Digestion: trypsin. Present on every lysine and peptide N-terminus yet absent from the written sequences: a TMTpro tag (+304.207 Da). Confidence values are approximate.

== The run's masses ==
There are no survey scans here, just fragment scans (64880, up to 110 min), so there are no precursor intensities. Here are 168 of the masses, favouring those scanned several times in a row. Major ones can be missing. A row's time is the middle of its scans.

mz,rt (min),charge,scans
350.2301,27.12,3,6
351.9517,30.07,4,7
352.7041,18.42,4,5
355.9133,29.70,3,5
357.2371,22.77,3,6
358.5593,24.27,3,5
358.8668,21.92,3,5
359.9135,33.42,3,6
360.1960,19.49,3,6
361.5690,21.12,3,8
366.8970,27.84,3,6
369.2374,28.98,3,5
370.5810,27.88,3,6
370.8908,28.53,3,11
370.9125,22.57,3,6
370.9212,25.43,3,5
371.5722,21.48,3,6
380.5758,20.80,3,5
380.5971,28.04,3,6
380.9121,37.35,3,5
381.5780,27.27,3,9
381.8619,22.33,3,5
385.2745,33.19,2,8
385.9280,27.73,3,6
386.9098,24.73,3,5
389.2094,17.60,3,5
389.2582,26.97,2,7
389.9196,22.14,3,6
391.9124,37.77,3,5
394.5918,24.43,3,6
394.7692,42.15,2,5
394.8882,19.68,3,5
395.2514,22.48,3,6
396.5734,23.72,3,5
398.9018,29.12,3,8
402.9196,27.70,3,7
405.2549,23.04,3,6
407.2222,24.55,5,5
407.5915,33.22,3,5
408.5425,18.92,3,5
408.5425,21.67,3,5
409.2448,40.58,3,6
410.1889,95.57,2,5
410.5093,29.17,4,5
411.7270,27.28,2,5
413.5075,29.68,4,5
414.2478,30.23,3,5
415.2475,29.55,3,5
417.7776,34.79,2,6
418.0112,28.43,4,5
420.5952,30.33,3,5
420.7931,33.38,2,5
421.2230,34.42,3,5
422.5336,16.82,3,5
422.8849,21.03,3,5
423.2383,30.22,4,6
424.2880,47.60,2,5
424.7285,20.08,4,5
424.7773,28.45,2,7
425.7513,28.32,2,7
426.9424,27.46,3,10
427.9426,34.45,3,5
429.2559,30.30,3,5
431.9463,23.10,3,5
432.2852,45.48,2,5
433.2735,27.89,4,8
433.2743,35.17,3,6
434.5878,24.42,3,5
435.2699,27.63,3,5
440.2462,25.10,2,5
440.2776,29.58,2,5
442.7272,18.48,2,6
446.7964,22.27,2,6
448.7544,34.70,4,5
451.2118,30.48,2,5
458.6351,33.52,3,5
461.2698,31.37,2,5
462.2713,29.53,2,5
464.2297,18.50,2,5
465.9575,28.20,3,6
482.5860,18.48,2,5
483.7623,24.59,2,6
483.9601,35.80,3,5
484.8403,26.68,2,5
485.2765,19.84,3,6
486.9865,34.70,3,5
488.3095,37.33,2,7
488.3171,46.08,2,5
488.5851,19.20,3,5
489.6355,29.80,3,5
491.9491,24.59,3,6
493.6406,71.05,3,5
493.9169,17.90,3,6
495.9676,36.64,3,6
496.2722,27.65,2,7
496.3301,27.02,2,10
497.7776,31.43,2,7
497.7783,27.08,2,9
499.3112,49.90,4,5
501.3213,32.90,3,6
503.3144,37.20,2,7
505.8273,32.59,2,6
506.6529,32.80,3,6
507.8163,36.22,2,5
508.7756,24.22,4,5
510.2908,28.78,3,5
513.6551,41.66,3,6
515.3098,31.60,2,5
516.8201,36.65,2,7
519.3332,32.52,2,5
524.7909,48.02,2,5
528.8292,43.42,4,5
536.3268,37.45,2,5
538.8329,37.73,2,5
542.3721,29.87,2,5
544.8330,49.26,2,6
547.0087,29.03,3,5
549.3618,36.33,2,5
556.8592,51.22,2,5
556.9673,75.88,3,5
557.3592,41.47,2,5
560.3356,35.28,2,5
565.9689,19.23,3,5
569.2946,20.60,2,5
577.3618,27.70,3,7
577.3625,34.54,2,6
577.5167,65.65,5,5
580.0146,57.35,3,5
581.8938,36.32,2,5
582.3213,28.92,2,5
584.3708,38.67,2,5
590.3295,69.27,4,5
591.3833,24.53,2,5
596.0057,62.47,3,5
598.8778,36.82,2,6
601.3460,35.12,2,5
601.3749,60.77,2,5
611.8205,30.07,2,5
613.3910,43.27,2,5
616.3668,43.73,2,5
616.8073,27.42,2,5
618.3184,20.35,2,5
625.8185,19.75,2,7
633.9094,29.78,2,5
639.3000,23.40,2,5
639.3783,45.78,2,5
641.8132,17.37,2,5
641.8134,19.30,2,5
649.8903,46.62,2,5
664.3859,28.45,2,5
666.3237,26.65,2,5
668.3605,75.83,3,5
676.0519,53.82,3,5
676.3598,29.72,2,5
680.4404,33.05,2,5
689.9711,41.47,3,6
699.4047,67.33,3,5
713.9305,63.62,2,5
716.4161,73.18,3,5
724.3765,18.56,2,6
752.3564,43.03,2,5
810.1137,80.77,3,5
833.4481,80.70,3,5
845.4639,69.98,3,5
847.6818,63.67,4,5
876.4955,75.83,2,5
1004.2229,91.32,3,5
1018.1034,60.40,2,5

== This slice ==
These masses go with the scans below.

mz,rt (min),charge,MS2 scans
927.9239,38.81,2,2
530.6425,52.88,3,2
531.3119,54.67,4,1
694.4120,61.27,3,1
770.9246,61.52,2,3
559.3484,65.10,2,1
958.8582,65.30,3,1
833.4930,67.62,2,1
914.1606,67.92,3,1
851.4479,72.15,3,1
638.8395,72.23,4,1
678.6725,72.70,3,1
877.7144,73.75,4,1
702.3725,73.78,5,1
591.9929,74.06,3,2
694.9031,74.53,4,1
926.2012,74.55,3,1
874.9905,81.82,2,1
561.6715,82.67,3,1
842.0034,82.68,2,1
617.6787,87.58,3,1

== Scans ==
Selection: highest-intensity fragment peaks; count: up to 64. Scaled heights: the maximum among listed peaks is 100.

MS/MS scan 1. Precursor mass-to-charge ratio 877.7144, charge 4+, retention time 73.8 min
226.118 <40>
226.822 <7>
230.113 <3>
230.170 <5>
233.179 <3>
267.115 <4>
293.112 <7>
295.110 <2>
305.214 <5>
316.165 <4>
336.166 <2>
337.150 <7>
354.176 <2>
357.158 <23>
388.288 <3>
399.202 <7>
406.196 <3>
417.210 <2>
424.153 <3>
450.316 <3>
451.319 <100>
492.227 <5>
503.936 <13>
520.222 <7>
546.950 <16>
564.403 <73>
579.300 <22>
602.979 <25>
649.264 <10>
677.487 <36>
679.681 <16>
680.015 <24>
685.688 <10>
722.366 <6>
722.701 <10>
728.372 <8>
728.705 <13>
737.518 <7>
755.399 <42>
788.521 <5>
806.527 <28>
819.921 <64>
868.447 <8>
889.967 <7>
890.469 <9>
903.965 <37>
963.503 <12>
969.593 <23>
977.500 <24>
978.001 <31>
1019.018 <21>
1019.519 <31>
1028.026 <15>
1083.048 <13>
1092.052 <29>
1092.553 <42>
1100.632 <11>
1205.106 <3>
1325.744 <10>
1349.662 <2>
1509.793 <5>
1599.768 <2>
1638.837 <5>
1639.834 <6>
Proposed sequence: KYGHNEGDEPAFTQPQMYELIK (almost certain)
Assignments:
- y1, 451.319
- y2, 564.403
- b9^2+, 819.921
- b14^2+ isotope, 1092.553
- b8^2+, 755.399
- internal-QP, 226.118
- b11^2+, 903.965
- y3, 677.487
- b13-NH3^2+, 1019.519
- b12^2+ isotope, 978.001
- b14^2+, 1092.052
- y4, 806.527
- b11^3+, 602.979
- b12^2+, 977.500
- internal-PQM, 357.158
- y5, 969.593
- b10^3+, 579.300
- b13-H2O^2+, 1019.018
- b9^3+, 546.950
- b13^2+, 1028.026
- b14-H2O^2+, 1083.048
- b14^3+ isotope, 728.705
- b8^3+, 503.936
- y6, 1100.632
- internal-PQMYE, 649.264
- y8, 1325.744
- b13^3+, 685.688
- b10^2+, 868.447
- b14^3+, 728.372
- internal-YE, 293.112
- internal-PQMY, 520.222
- b1, 737.518
- b9 isotope, 1639.834
- cleaved tag, 305.214
- b9, 1638.837
- b8, 1509.793
- y4-H2O, 788.521
- internal-MY-CO, 267.115
- internal-PAF, 316.165
- internal-MYE, 424.153
- internal-YEL, 406.196
- internal-TQ, 230.113
- internal-QPQ, 354.176
- internal-MY, 295.110
- internal-PAFT, 417.210

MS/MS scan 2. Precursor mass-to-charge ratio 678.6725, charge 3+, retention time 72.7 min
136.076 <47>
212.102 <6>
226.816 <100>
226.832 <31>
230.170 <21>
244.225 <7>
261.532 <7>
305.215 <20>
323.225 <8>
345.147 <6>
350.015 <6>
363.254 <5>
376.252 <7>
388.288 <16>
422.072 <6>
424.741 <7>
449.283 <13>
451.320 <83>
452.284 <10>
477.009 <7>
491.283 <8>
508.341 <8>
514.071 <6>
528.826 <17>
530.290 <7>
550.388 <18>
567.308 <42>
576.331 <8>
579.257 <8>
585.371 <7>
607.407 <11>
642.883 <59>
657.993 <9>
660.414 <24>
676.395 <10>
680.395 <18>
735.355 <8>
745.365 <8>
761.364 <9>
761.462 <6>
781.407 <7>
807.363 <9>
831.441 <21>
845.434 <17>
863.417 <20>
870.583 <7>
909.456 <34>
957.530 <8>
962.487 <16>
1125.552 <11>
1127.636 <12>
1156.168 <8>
Proposed sequence: FDLNDYVQRPHYY (almost certain)
Assignments:
- immonium Y, 136.076
- b2, 567.308
- b5, 909.456
- y6, 863.417
- cleaved tag, 305.215
- b3, 680.395
- b11^2+, 845.434
- y7, 962.487
- y8, 1125.552
- b1, 452.284
- y4, 579.257
- y5, 735.355
- y2, 345.147

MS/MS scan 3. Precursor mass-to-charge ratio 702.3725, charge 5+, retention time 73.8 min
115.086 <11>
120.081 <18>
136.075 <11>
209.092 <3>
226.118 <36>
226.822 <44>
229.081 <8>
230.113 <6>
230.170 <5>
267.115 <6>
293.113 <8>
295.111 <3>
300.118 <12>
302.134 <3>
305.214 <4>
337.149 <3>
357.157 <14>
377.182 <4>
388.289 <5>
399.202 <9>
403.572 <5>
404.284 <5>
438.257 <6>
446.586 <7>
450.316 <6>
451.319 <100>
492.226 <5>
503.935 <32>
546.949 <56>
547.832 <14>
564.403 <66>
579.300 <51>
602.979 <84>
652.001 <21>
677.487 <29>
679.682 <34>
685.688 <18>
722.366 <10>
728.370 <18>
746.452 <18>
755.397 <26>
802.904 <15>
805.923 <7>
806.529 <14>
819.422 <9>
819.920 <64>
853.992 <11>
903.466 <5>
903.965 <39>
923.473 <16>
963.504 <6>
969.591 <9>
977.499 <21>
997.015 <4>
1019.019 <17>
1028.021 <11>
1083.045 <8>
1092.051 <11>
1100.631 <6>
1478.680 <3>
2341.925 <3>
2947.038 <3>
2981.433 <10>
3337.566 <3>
The same neutral mass as scan 1, at another charge and at about the same time. Shared peaks include scan 1's b14^2+, b14^3+, y1, y2, y3, y4, y5 and y6.
Proposed sequence: KYGHNEGDEPAFTQPQMYELIK (almost certain)
Assignments:
- y1, 451.319
- b11^3+, 602.979
- y2, 564.403
- b9^2+, 819.920
- b9^3+, 546.949
- b10^3+, 579.300
- b11^2+, 903.965
- internal-QP, 226.118
- b8^3+, 503.935
- y3, 677.487
- b8^2+, 755.397
- b12^3+, 652.001
- b12^2+, 977.499
- b13^3+, 685.688
- b14^3+, 728.370
- immonium F, 120.081
- b13-H2O^2+, 1019.019
- y4, 806.529
- internal-PQM, 357.157
- b4^2+, 547.832
- b14^2+, 1092.051
- immonium Y, 136.075
- b13^2+, 1028.021
- y5, 969.591
- internal-YE, 293.113
- b14-H2O^2+, 1083.045
- b6^3+, 446.586
- y6, 1100.631
- internal-TQ, 230.113
- internal-MY-CO, 267.115
- b5^3+, 403.572
- cleaved tag, 305.214
- internal-FTQ, 377.182
- internal-MY, 295.111

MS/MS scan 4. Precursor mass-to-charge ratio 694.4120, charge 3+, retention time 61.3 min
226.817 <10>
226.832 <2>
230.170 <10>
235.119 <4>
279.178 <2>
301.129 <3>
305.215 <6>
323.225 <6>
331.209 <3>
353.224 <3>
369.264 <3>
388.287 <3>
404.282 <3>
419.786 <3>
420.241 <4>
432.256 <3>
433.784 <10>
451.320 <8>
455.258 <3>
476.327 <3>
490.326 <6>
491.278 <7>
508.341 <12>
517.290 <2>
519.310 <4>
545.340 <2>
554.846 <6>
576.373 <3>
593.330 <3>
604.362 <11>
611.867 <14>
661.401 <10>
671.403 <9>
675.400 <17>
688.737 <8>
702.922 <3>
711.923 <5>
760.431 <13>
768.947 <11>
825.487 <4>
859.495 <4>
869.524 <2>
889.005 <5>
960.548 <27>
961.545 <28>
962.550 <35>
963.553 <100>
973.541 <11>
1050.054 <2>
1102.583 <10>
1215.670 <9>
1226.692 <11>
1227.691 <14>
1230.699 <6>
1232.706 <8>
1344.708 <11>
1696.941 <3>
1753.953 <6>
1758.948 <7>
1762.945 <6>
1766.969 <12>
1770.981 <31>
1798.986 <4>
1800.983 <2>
Proposed sequence: KEIENVTNITGVR (almost certain)
Assignments:
- b5^2+, 611.867
- y7, 760.431
- y9, 973.541
- b8^2+, 768.947
- y12, 1344.708
- y10, 1102.583
- b2^2+, 433.784
- b6^2+, 661.401
- y11, 1215.670
- precursor-NH3^3+, 688.737
- cleaved tag, 305.215
- b3^2+, 490.326
- b4^2+, 554.846
- b7^2+, 711.923
- y8, 859.495
- b9^2+, 825.487
- y4, 432.256
- b7-H2O^2+, 702.922
- b1^2+, 369.264
- y3, 331.209
- y5, 545.340

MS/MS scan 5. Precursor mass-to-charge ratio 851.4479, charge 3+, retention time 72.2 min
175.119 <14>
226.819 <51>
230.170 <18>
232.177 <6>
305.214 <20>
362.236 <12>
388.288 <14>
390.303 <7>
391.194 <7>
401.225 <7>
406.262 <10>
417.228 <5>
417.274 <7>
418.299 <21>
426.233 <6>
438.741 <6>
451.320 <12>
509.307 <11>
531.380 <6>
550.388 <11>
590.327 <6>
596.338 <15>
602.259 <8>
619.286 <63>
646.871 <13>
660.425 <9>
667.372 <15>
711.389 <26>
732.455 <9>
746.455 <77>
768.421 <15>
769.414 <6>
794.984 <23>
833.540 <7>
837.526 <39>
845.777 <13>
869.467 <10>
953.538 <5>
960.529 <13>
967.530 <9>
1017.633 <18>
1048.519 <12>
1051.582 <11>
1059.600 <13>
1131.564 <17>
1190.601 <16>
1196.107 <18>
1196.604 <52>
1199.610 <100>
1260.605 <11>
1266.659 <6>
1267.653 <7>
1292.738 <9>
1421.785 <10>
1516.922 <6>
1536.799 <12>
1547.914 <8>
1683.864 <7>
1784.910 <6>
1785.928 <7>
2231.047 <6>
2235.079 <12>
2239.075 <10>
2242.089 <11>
Proposed sequence: GFSATTFDELQKPMSER (almost certain)
Assignments:
- y5, 619.286
- y9^2+, 711.389
- cleaved tag, 305.214
- b8, 1131.564
- b4, 667.372
- b5, 768.421
- b3, 596.338
- y1, 175.119
- precursor-NH3^3+, 845.777
- y8^2+, 646.871
- b1, 362.236
- y10, 1536.799
- b9, 1260.605
- b2, 509.307
- y6, 1051.582
- y9, 1421.785
- b6, 869.467
- b12^2+, 967.530
- y8, 1292.738
- y5-NH3, 602.259
- y12 isotope, 1785.928
- y11, 1683.864
- y3, 391.194
- y12, 1784.910
- y7^2+, 590.327

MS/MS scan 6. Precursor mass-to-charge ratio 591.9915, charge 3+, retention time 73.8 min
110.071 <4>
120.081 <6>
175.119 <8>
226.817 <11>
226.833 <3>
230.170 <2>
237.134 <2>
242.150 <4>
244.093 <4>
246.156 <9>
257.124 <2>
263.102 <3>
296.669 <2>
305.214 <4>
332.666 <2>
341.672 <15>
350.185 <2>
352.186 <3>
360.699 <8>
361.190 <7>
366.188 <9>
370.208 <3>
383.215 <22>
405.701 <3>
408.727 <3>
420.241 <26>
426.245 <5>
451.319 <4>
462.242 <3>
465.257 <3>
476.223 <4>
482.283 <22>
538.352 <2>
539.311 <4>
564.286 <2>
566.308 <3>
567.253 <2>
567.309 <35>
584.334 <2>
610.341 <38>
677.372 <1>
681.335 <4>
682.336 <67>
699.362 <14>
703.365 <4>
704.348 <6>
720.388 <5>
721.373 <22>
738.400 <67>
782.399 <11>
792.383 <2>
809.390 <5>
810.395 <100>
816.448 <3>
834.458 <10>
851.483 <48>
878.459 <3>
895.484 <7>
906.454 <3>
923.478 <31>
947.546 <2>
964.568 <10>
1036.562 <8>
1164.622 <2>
Proposed sequence: DFDQLLQQVHAR (almost certain)
Assignments:
- b4, 810.395
- y6, 738.400
- b3, 682.336
- y7, 851.483
- y5, 610.341
- b2, 567.309
- b5, 923.478
- b1, 420.241
- y3, 383.215
- y6-NH3, 721.373
- y4, 482.283
- a4, 782.399
- y8, 964.568
- y7-NH3, 834.458
- y3-NH3, 366.188
- y2, 246.156
- y1, 175.119
- b6, 1036.562
- a5, 895.484
- y6-NH3^2+, 361.190
- immonium F, 120.081
- y7^2+, 426.245
- immonium H, 110.071
- a2, 539.311
- cleaved tag, 305.214
- internal-QL, 242.150
- internal-DQ, 244.093
- internal-LQQ, 370.208
- b5-NH3, 906.454
- internal-FD, 263.102
- y4-NH3, 465.257
- internal-QQ, 257.124
- b7, 1164.622
- internal-VH, 237.134
- b4-H2O, 792.383
- y8-NH3, 947.546

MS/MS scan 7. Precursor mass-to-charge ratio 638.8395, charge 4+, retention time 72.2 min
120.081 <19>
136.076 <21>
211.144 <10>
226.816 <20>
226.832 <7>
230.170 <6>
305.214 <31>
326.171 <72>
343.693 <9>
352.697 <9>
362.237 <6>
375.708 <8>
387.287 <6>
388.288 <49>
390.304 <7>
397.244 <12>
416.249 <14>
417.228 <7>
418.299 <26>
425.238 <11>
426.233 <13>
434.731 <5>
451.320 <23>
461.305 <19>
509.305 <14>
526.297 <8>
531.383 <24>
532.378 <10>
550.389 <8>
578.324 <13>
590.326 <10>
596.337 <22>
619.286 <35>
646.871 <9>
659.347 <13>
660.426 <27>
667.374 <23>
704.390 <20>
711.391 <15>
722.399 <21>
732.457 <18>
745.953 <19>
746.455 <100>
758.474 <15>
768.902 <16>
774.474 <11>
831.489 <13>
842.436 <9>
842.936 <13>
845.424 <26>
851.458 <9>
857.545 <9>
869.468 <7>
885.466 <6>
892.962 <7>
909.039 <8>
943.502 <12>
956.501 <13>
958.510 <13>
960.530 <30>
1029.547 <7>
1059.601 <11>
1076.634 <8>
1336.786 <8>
The same neutral mass as scan 5, at another charge and at about the same time. Recurring here: scan 5's b2, b3, b4, b6, y5, y7^2+, y8^2+ and y9^2+.
Proposed sequence: GFSATTFDELQKPMSER (almost certain)
Assignments:
- y5, 619.286
- cleaved tag, 305.214
- b4, 667.374
- b3, 596.337
- immonium F, 120.081
- y10^2+, 768.902
- y9^2+, 711.391
- b2, 509.305
- b3-H2O, 578.324
- y11^2+ isotope, 842.936
- y7^2+, 590.326
- y8^2+, 646.871
- y11^2+, 842.436
- b6-H2O, 851.458
- y6^2+, 526.297
- y12^2+, 892.962
- b6, 869.468
- b1, 362.237
Likely also present: GTATSYAIWNLQER (3+), giving y5 659.347, b5 722.399, y6 845.424, b6 885.466, b7 956.501, y7 958.510, y8 1029.547

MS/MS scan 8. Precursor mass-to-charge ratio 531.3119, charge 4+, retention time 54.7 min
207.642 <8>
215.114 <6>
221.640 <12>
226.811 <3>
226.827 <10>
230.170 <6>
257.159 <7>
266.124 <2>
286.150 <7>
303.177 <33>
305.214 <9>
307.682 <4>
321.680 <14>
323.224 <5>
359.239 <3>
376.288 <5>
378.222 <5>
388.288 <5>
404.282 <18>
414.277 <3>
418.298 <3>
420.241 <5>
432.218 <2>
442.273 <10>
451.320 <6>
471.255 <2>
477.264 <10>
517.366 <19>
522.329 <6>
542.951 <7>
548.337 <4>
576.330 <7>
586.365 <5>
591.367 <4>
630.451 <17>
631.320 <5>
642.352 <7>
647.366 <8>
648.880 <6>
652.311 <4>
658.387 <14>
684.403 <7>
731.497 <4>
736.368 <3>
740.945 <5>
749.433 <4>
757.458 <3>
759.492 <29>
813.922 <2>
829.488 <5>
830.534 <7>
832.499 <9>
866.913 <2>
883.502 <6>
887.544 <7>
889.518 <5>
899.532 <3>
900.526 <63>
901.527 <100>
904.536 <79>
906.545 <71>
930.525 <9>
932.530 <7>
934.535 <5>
Proposed sequence: HAELADKYALQVR (highly likely); or HAELADKYALVQR (less likely)
The peaks leave doubt about the order of one residue pair.
Assignments, assuming the first:
- b3^2+, 321.680
- b1^2+, 221.640
- b1, 442.273
- cleaved tag, 305.214
- b3, 642.352
- y9^2+, 684.403
- b2^2+, 257.159
- y8^2+, 648.880
- b4^2+, 378.222
- y10^2+, 740.945
- y5, 586.365
- y7^2+, 591.367
- y6, 749.433
- a1, 414.277
- b6^2+, 471.255
Likely also present: VLIEAGR (2+), giving y3 303.177, y4 432.218, b2 517.366, b3 630.451, y6 658.387, b4 759.492, b5 830.534

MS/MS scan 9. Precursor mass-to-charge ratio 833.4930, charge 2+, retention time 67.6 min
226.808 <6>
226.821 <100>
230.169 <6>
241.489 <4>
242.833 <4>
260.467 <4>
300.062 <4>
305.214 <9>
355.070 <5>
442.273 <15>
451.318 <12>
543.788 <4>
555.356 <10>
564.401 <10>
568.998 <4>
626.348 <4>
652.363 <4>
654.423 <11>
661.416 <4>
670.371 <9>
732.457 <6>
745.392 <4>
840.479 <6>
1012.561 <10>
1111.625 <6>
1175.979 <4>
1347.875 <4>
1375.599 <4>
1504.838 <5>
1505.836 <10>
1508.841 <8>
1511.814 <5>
Proposed sequence: HLVGEFDLK (almost certain)
Assignments:
- b1, 442.273
- y1, 451.318
- b3, 654.423
- y6, 1012.561
- b2, 555.356
- y2, 564.401
- cleaved tag, 305.214
- y7, 1111.625
- b5, 840.479
- y3-H2O, 661.416

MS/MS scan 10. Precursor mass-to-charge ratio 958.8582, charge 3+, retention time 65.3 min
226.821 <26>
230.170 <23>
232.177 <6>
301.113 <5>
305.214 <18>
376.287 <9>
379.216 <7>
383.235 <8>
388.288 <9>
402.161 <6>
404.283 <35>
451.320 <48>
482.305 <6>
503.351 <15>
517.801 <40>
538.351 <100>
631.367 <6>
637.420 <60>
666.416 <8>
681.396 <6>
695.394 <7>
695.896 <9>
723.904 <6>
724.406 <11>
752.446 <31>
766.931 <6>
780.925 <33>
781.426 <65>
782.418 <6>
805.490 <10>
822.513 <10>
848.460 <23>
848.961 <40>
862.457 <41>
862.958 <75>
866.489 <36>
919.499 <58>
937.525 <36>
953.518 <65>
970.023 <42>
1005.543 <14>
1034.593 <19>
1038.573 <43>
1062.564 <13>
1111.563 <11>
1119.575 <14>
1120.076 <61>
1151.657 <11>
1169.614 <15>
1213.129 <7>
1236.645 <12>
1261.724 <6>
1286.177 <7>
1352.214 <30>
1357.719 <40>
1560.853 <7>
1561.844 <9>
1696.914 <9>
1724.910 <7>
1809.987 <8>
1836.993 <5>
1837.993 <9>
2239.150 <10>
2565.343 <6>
Proposed sequence: VVYRPDINQGNYLTANDVSK (almost certain)
Assignments:
- y2, 538.351
- b12^2+ isotope, 862.958
- y3, 637.420
- y1, 451.320
- y7, 1038.573
- b12^2+, 862.457
- b6^2+, 517.801
- y5, 866.489
- y6, 937.525
- b1, 404.283
- b11^2+, 780.925
- y4, 752.446
- b6, 1034.593
- cleaved tag, 305.214
- b2, 503.351
- b17^2+, 1119.575
- y8, 1151.657
- b4-NH3, 805.490
- b4, 822.513
- b11 isotope, 1561.844
- b13 isotope, 1837.993
- b9^2+ isotope, 695.896
- a1, 376.287
- b3, 666.416
- b9^2+, 695.394
- b11, 1560.853
- internal-TAND, 402.161
- b8, 1261.724
- b10^2+, 723.904
- b8^2+, 631.367
- internal-AND, 301.113
- b13, 1836.993

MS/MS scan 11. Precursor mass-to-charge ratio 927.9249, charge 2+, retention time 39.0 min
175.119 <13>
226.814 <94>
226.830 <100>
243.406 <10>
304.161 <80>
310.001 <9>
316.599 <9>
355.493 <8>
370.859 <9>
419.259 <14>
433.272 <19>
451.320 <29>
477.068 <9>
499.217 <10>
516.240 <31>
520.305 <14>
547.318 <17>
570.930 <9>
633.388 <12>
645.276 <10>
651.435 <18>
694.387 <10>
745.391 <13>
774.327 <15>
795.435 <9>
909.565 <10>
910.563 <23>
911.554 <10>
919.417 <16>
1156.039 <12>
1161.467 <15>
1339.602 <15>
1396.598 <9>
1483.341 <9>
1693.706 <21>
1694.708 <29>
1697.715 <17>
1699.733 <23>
Proposed sequence: NQFTGNDEEPDER (almost certain)
Assignments:
- y2, 304.161
- y4, 516.240
- b2, 547.318
- precursor-NH3^2+, 919.417
- y10, 1161.467
- y6, 774.327
- b9, 1339.602
- b1, 419.259
- y1, 175.119
- y4-NH3, 499.217
- b3, 694.387
- y5, 645.276
- b4, 795.435

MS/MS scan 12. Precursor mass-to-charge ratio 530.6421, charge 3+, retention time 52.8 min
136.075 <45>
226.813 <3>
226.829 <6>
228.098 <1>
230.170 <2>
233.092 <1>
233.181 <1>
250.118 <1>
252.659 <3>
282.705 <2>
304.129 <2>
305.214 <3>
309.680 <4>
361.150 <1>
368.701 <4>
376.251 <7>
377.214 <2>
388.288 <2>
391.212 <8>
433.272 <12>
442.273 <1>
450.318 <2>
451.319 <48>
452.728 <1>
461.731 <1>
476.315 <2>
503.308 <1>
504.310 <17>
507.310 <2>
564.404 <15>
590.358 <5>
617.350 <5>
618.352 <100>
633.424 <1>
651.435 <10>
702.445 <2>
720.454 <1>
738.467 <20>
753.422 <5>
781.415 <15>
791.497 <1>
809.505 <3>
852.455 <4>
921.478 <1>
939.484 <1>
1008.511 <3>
Proposed sequence: AGANYASSLK (almost certain)
Assignments:
- b4, 618.352
- y1, 451.319
- immonium Y, 136.075
- y4, 738.467
- b3, 504.310
- b5, 781.415
- y2, 564.404
- b2, 433.272
- y3, 651.435
- b1, 376.251
- a5, 753.422
- a4, 590.358
- b6, 852.455
- cleaved tag, 305.214
- y5, 809.505
- b8-H2O, 1008.511
- a3, 476.315
- y2^2+, 282.705
- y4-H2O, 720.454
- y5-H2O, 791.497
- b7-H2O, 921.478
- b7, 939.484
- y3-H2O, 633.424

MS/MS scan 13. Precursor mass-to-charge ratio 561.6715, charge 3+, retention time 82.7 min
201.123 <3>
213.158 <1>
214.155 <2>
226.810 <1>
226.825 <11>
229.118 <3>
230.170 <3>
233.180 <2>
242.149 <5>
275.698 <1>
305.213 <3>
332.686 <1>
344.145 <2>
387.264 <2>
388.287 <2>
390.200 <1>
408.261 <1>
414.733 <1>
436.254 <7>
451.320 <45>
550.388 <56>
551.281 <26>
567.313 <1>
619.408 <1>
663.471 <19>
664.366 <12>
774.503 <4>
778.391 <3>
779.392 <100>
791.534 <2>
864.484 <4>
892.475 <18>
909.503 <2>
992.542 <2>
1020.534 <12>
Proposed sequence: MDLDLQIVK (almost certain)
Assignments:
- b4, 779.392
- y2, 550.388
- y1, 451.320
- b2, 551.281
- y3, 663.471
- b5, 892.475
- b6, 1020.534
- b3, 664.366
- b1, 436.254
- internal-LQ, 242.149
- y4-NH3, 774.503
- a5, 864.484
- cleaved tag, 305.213
- internal-DL, 229.118
- internal-DL-CO, 201.123
- internal-LQ-CO, 214.155
- y4, 791.534
- a6, 992.542
- internal-DLD, 344.145
- a1, 408.261
- y2^2+, 275.698
- internal-IV, 213.158

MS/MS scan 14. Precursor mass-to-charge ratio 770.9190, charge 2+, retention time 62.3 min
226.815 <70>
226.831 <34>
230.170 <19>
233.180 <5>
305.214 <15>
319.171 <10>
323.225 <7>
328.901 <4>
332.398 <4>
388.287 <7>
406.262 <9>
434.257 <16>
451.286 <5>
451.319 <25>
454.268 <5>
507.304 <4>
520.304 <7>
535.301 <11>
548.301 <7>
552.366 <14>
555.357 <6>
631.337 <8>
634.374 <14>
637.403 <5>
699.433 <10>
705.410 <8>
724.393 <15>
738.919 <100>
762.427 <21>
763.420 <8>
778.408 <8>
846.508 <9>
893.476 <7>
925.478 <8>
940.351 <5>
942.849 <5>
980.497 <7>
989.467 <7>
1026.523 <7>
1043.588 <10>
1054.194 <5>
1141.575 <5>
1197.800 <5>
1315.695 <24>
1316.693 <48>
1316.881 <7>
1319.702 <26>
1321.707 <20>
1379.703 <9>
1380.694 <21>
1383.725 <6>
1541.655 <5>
Proposed sequence: ENM[Oxidation]FFTK (highly likely)
Assignments:
- precursor-CH4SO^2+, 738.919
- y1, 451.319
- b1, 434.257
- cleaved tag, 305.214
- y2, 552.366
- y6-CH4SO, 1043.588
- y3, 699.433
- y4, 846.508
- a1, 406.262
- b5-CH4SO, 925.478
- b3-CH4SO, 631.337
- b4-CH4SO, 778.408
- b6-CH4SO, 1026.523
- b2, 548.301
- a2, 520.304
- b5, 989.467

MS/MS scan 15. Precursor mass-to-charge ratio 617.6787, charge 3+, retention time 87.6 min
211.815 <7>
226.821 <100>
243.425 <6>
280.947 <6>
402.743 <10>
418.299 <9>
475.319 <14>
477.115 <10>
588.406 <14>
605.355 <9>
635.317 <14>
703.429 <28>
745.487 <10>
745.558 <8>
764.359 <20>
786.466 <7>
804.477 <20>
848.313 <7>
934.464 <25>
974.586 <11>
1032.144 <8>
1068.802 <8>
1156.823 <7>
Proposed sequence: LGLDTLGIETVERM (almost certain)
Assignments:
- b4, 703.429
- y8, 934.464
- y6, 764.359
- b5, 804.477
- b3, 588.406
- b2, 475.319
- y5, 635.317
- b7, 974.586
- b1, 418.299
- b5-H2O, 786.466

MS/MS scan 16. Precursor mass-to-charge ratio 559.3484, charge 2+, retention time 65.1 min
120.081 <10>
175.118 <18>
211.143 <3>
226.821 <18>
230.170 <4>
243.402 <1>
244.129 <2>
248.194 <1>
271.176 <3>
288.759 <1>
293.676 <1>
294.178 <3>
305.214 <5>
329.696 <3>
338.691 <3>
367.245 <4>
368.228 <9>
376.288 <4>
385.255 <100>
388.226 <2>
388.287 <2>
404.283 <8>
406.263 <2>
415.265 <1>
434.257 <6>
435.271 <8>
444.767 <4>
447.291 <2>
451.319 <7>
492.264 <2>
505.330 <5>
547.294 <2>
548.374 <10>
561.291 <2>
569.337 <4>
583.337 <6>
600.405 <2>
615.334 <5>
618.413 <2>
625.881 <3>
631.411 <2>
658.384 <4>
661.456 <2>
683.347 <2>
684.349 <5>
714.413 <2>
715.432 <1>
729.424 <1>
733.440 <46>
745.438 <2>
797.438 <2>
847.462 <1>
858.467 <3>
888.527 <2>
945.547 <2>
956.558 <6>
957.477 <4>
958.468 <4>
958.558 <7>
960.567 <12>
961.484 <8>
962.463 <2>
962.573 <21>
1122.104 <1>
Proposed sequence: VTLDPLR (more likely than not)
Assignments:
- y3, 385.255
- b4, 733.440
- y1, 175.118
- y3-NH3, 368.228
- b1, 404.283
- cleaved tag, 305.214
- b2, 505.330
- y3-H2O, 367.245
- a1, 376.288
- y2-NH3, 271.176
- internal-PL, 211.143
- b3, 618.413
- b3-H2O, 600.405
- y6, 714.413
- b4-H2O, 715.432

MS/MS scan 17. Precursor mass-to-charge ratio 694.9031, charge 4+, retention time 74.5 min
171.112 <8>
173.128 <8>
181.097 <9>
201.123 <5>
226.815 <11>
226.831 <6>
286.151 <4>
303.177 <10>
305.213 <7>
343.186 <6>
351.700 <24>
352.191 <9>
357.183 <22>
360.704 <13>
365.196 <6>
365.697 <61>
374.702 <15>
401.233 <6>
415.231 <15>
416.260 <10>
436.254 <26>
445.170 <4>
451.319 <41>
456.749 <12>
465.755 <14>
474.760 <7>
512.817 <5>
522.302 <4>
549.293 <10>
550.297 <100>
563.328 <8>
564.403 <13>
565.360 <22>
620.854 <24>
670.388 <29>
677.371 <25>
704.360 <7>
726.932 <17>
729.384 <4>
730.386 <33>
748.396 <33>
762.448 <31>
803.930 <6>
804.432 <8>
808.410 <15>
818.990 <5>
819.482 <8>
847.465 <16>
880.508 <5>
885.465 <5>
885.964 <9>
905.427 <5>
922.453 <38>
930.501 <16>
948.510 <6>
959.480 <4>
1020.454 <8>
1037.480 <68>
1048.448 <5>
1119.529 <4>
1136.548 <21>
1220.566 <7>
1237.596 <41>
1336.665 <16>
Proposed sequence: ATKDSEVIALPYDSLNK (almost certain)
Assignments:
- y1, 451.319
- b9^2+, 762.448
- b7^2+, 670.388
- b6^2+, 620.854
- y2, 565.360
- b8^2+, 726.932
- cleaved tag, 305.213
- b4^2+, 512.817
- b10^2+, 818.990
- y5, 880.508
Likely also present: MNPTVTVDNMNFIQR (3+), giving y2 303.177, y3 416.260, b2 550.297, y4 563.328, y5 677.371, b4 748.396, y6 808.410, b5 847.465, y7 922.453, b6 948.510, y8 1037.480, y9 1136.548, y10 1237.596, y11 1336.665

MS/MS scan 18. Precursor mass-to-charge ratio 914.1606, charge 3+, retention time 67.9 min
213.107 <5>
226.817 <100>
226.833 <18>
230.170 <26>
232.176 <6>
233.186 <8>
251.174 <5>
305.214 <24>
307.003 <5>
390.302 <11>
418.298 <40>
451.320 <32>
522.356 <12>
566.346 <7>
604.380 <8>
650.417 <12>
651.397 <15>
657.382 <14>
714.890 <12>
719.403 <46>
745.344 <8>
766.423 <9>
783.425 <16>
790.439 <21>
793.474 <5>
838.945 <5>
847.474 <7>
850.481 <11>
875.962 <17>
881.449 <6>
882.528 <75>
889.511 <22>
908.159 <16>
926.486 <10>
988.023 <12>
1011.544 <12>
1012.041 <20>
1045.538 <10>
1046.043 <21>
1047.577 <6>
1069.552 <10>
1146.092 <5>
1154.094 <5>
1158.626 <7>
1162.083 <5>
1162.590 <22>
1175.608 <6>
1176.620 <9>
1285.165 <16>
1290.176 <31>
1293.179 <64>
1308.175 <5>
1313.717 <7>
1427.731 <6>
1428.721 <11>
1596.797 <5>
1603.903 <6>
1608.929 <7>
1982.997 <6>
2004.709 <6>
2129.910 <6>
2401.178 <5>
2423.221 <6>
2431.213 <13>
Proposed sequence: LWDAVTGQHDKDDQ[Deamidated]AK (almost certain)
Assignments:
- b3, 719.403
- b1, 418.298
- y1, 451.320
- cleaved tag, 305.214
- b5, 889.511
- b4, 790.439
- b13^2+ isotope, 1046.043
- y13^2+ isotope, 1012.041
- y10^2+, 875.962
- precursor-H2O^3+, 908.159
- y8^2+, 783.425
- y3, 651.397
- y6^2+, 657.382
- y2, 522.356
- b12^2+, 988.023
- y7^2+, 714.890
- y13^2+, 1011.544
- a1, 390.302
- b13^2+, 1045.538
- y11^2+, 926.486
- y4, 766.423
- b2, 604.380
- b10, 1427.731
- b7, 1047.577
- y5, 881.449
- y9-NH3^2+, 838.945
- y15^2+, 1162.083

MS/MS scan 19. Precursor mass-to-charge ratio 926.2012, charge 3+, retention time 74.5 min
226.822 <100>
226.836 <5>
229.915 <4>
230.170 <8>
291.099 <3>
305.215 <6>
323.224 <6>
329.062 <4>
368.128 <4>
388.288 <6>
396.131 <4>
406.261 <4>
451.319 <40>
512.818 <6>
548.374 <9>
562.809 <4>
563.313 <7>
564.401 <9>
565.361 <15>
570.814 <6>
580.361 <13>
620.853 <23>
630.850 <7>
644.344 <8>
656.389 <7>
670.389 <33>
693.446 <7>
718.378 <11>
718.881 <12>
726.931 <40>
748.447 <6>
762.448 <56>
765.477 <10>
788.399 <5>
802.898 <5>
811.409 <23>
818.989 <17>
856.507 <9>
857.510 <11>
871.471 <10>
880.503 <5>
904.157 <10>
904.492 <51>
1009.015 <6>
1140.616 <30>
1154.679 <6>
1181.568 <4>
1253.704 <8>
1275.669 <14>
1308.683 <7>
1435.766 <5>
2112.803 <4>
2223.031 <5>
The same neutral mass as scan 17, at another charge and at about the same time. Shared peaks include that scan's b6^2+, b7^2+, b8^2+, b9^2+, b10^2+, y1, y2 and y5.
Proposed sequence: ATKDSEVIALPYDSLNK (almost certain)
Assignments:
- b9^2+, 762.448
- y1, 451.319
- b8^2+, 726.931
- b7^2+, 670.389
- y7, 1140.616
- b6^2+, 620.853
- b10^2+, 818.989
- y2, 565.361
- y4, 765.477
- y8, 1253.704
- cleaved tag, 305.215
- b4^2+, 512.818
- y7^2+, 570.814
- y4-NH3, 748.447
- y5, 880.503

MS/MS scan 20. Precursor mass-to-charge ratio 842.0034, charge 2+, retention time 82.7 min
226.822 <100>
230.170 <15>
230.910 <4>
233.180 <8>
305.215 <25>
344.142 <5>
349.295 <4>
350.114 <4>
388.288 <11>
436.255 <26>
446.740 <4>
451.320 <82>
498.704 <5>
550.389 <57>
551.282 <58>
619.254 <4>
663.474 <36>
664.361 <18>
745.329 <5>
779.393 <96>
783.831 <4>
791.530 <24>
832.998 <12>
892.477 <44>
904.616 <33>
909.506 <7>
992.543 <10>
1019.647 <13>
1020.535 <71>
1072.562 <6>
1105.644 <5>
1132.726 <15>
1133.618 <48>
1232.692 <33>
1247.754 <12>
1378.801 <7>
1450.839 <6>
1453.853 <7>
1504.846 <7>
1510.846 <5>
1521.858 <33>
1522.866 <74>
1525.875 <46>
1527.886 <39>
Same neutral mass as scan 13, in a different charge state and at about the same time. Recurring here: scan 13's b3, b4, b5, b6, y1, y2, y3 and y4.
Proposed sequence: MDLDLQIVK (almost certain)
Assignments:
- b4, 779.393
- y1, 451.320
- b6, 1020.535
- b2, 551.282
- y2, 550.389
- b7, 1133.618
- b5, 892.477
- y3, 663.474
- b8, 1232.692
- y5, 904.616
- b1, 436.255
- cleaved tag, 305.215
- y4, 791.530
- b3, 664.361
- y7, 1132.726
- y6, 1019.647
- precursor-H2O^2+, 832.998
- y8, 1247.754
- a6, 992.543
- internal-DLD, 344.142

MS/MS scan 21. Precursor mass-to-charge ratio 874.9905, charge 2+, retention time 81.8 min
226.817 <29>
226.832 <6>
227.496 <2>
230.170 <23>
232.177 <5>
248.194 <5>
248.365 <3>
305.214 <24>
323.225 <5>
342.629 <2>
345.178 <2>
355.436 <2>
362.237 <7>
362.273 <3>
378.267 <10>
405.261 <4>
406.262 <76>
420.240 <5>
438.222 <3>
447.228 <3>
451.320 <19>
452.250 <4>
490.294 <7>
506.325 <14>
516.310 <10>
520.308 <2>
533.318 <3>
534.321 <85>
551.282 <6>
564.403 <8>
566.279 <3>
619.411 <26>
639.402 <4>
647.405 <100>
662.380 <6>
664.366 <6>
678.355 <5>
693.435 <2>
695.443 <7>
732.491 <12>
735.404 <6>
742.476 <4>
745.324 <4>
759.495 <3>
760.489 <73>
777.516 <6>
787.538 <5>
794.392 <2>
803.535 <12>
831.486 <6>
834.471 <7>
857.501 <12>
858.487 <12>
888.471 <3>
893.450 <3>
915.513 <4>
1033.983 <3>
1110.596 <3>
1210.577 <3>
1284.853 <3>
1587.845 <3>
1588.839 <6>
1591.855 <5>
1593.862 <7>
Proposed sequence: DMIAVFETSK (highly likely)
Assignments:
- cleaved tag, 305.214
- y1, 451.320
- b5, 834.471
- b2, 551.282
- b4, 735.404
- b3, 664.366
- b1, 420.240
- y5, 915.513
- y3, 639.402

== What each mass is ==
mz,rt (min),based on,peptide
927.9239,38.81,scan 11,NQFTGNDEEPDER
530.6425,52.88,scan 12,AGANYASSLK
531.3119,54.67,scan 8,HAELADKYALQVR
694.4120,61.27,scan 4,KEIENVTNITGVR
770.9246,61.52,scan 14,ENM[Oxidation]FFTK
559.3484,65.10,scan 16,VTLDPLR (uncertain)
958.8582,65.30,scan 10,VVYRPDINQGNYLTANDVSK
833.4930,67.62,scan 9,HLVGEFDLK
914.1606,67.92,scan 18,LWDAVTGQHDKDDQ[Deamidated]AK
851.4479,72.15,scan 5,GFSATTFDELQKPMSER
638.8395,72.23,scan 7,GFSATTFDELQKPMSER
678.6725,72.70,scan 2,FDLNDYVQRPHYY
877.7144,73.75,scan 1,KYGHNEGDEPAFTQPQMYELIK
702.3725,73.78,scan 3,KYGHNEGDEPAFTQPQMYELIK
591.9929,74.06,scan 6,DFDQLLQQVHAR
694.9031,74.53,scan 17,ATKDSEVIALPYDSLNK
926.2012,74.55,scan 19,ATKDSEVIALPYDSLNK
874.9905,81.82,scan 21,DMIAVFETSK
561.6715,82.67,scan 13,MDLDLQIVK
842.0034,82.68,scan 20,MDLDLQIVK
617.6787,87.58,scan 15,LGLDTLGIETVERM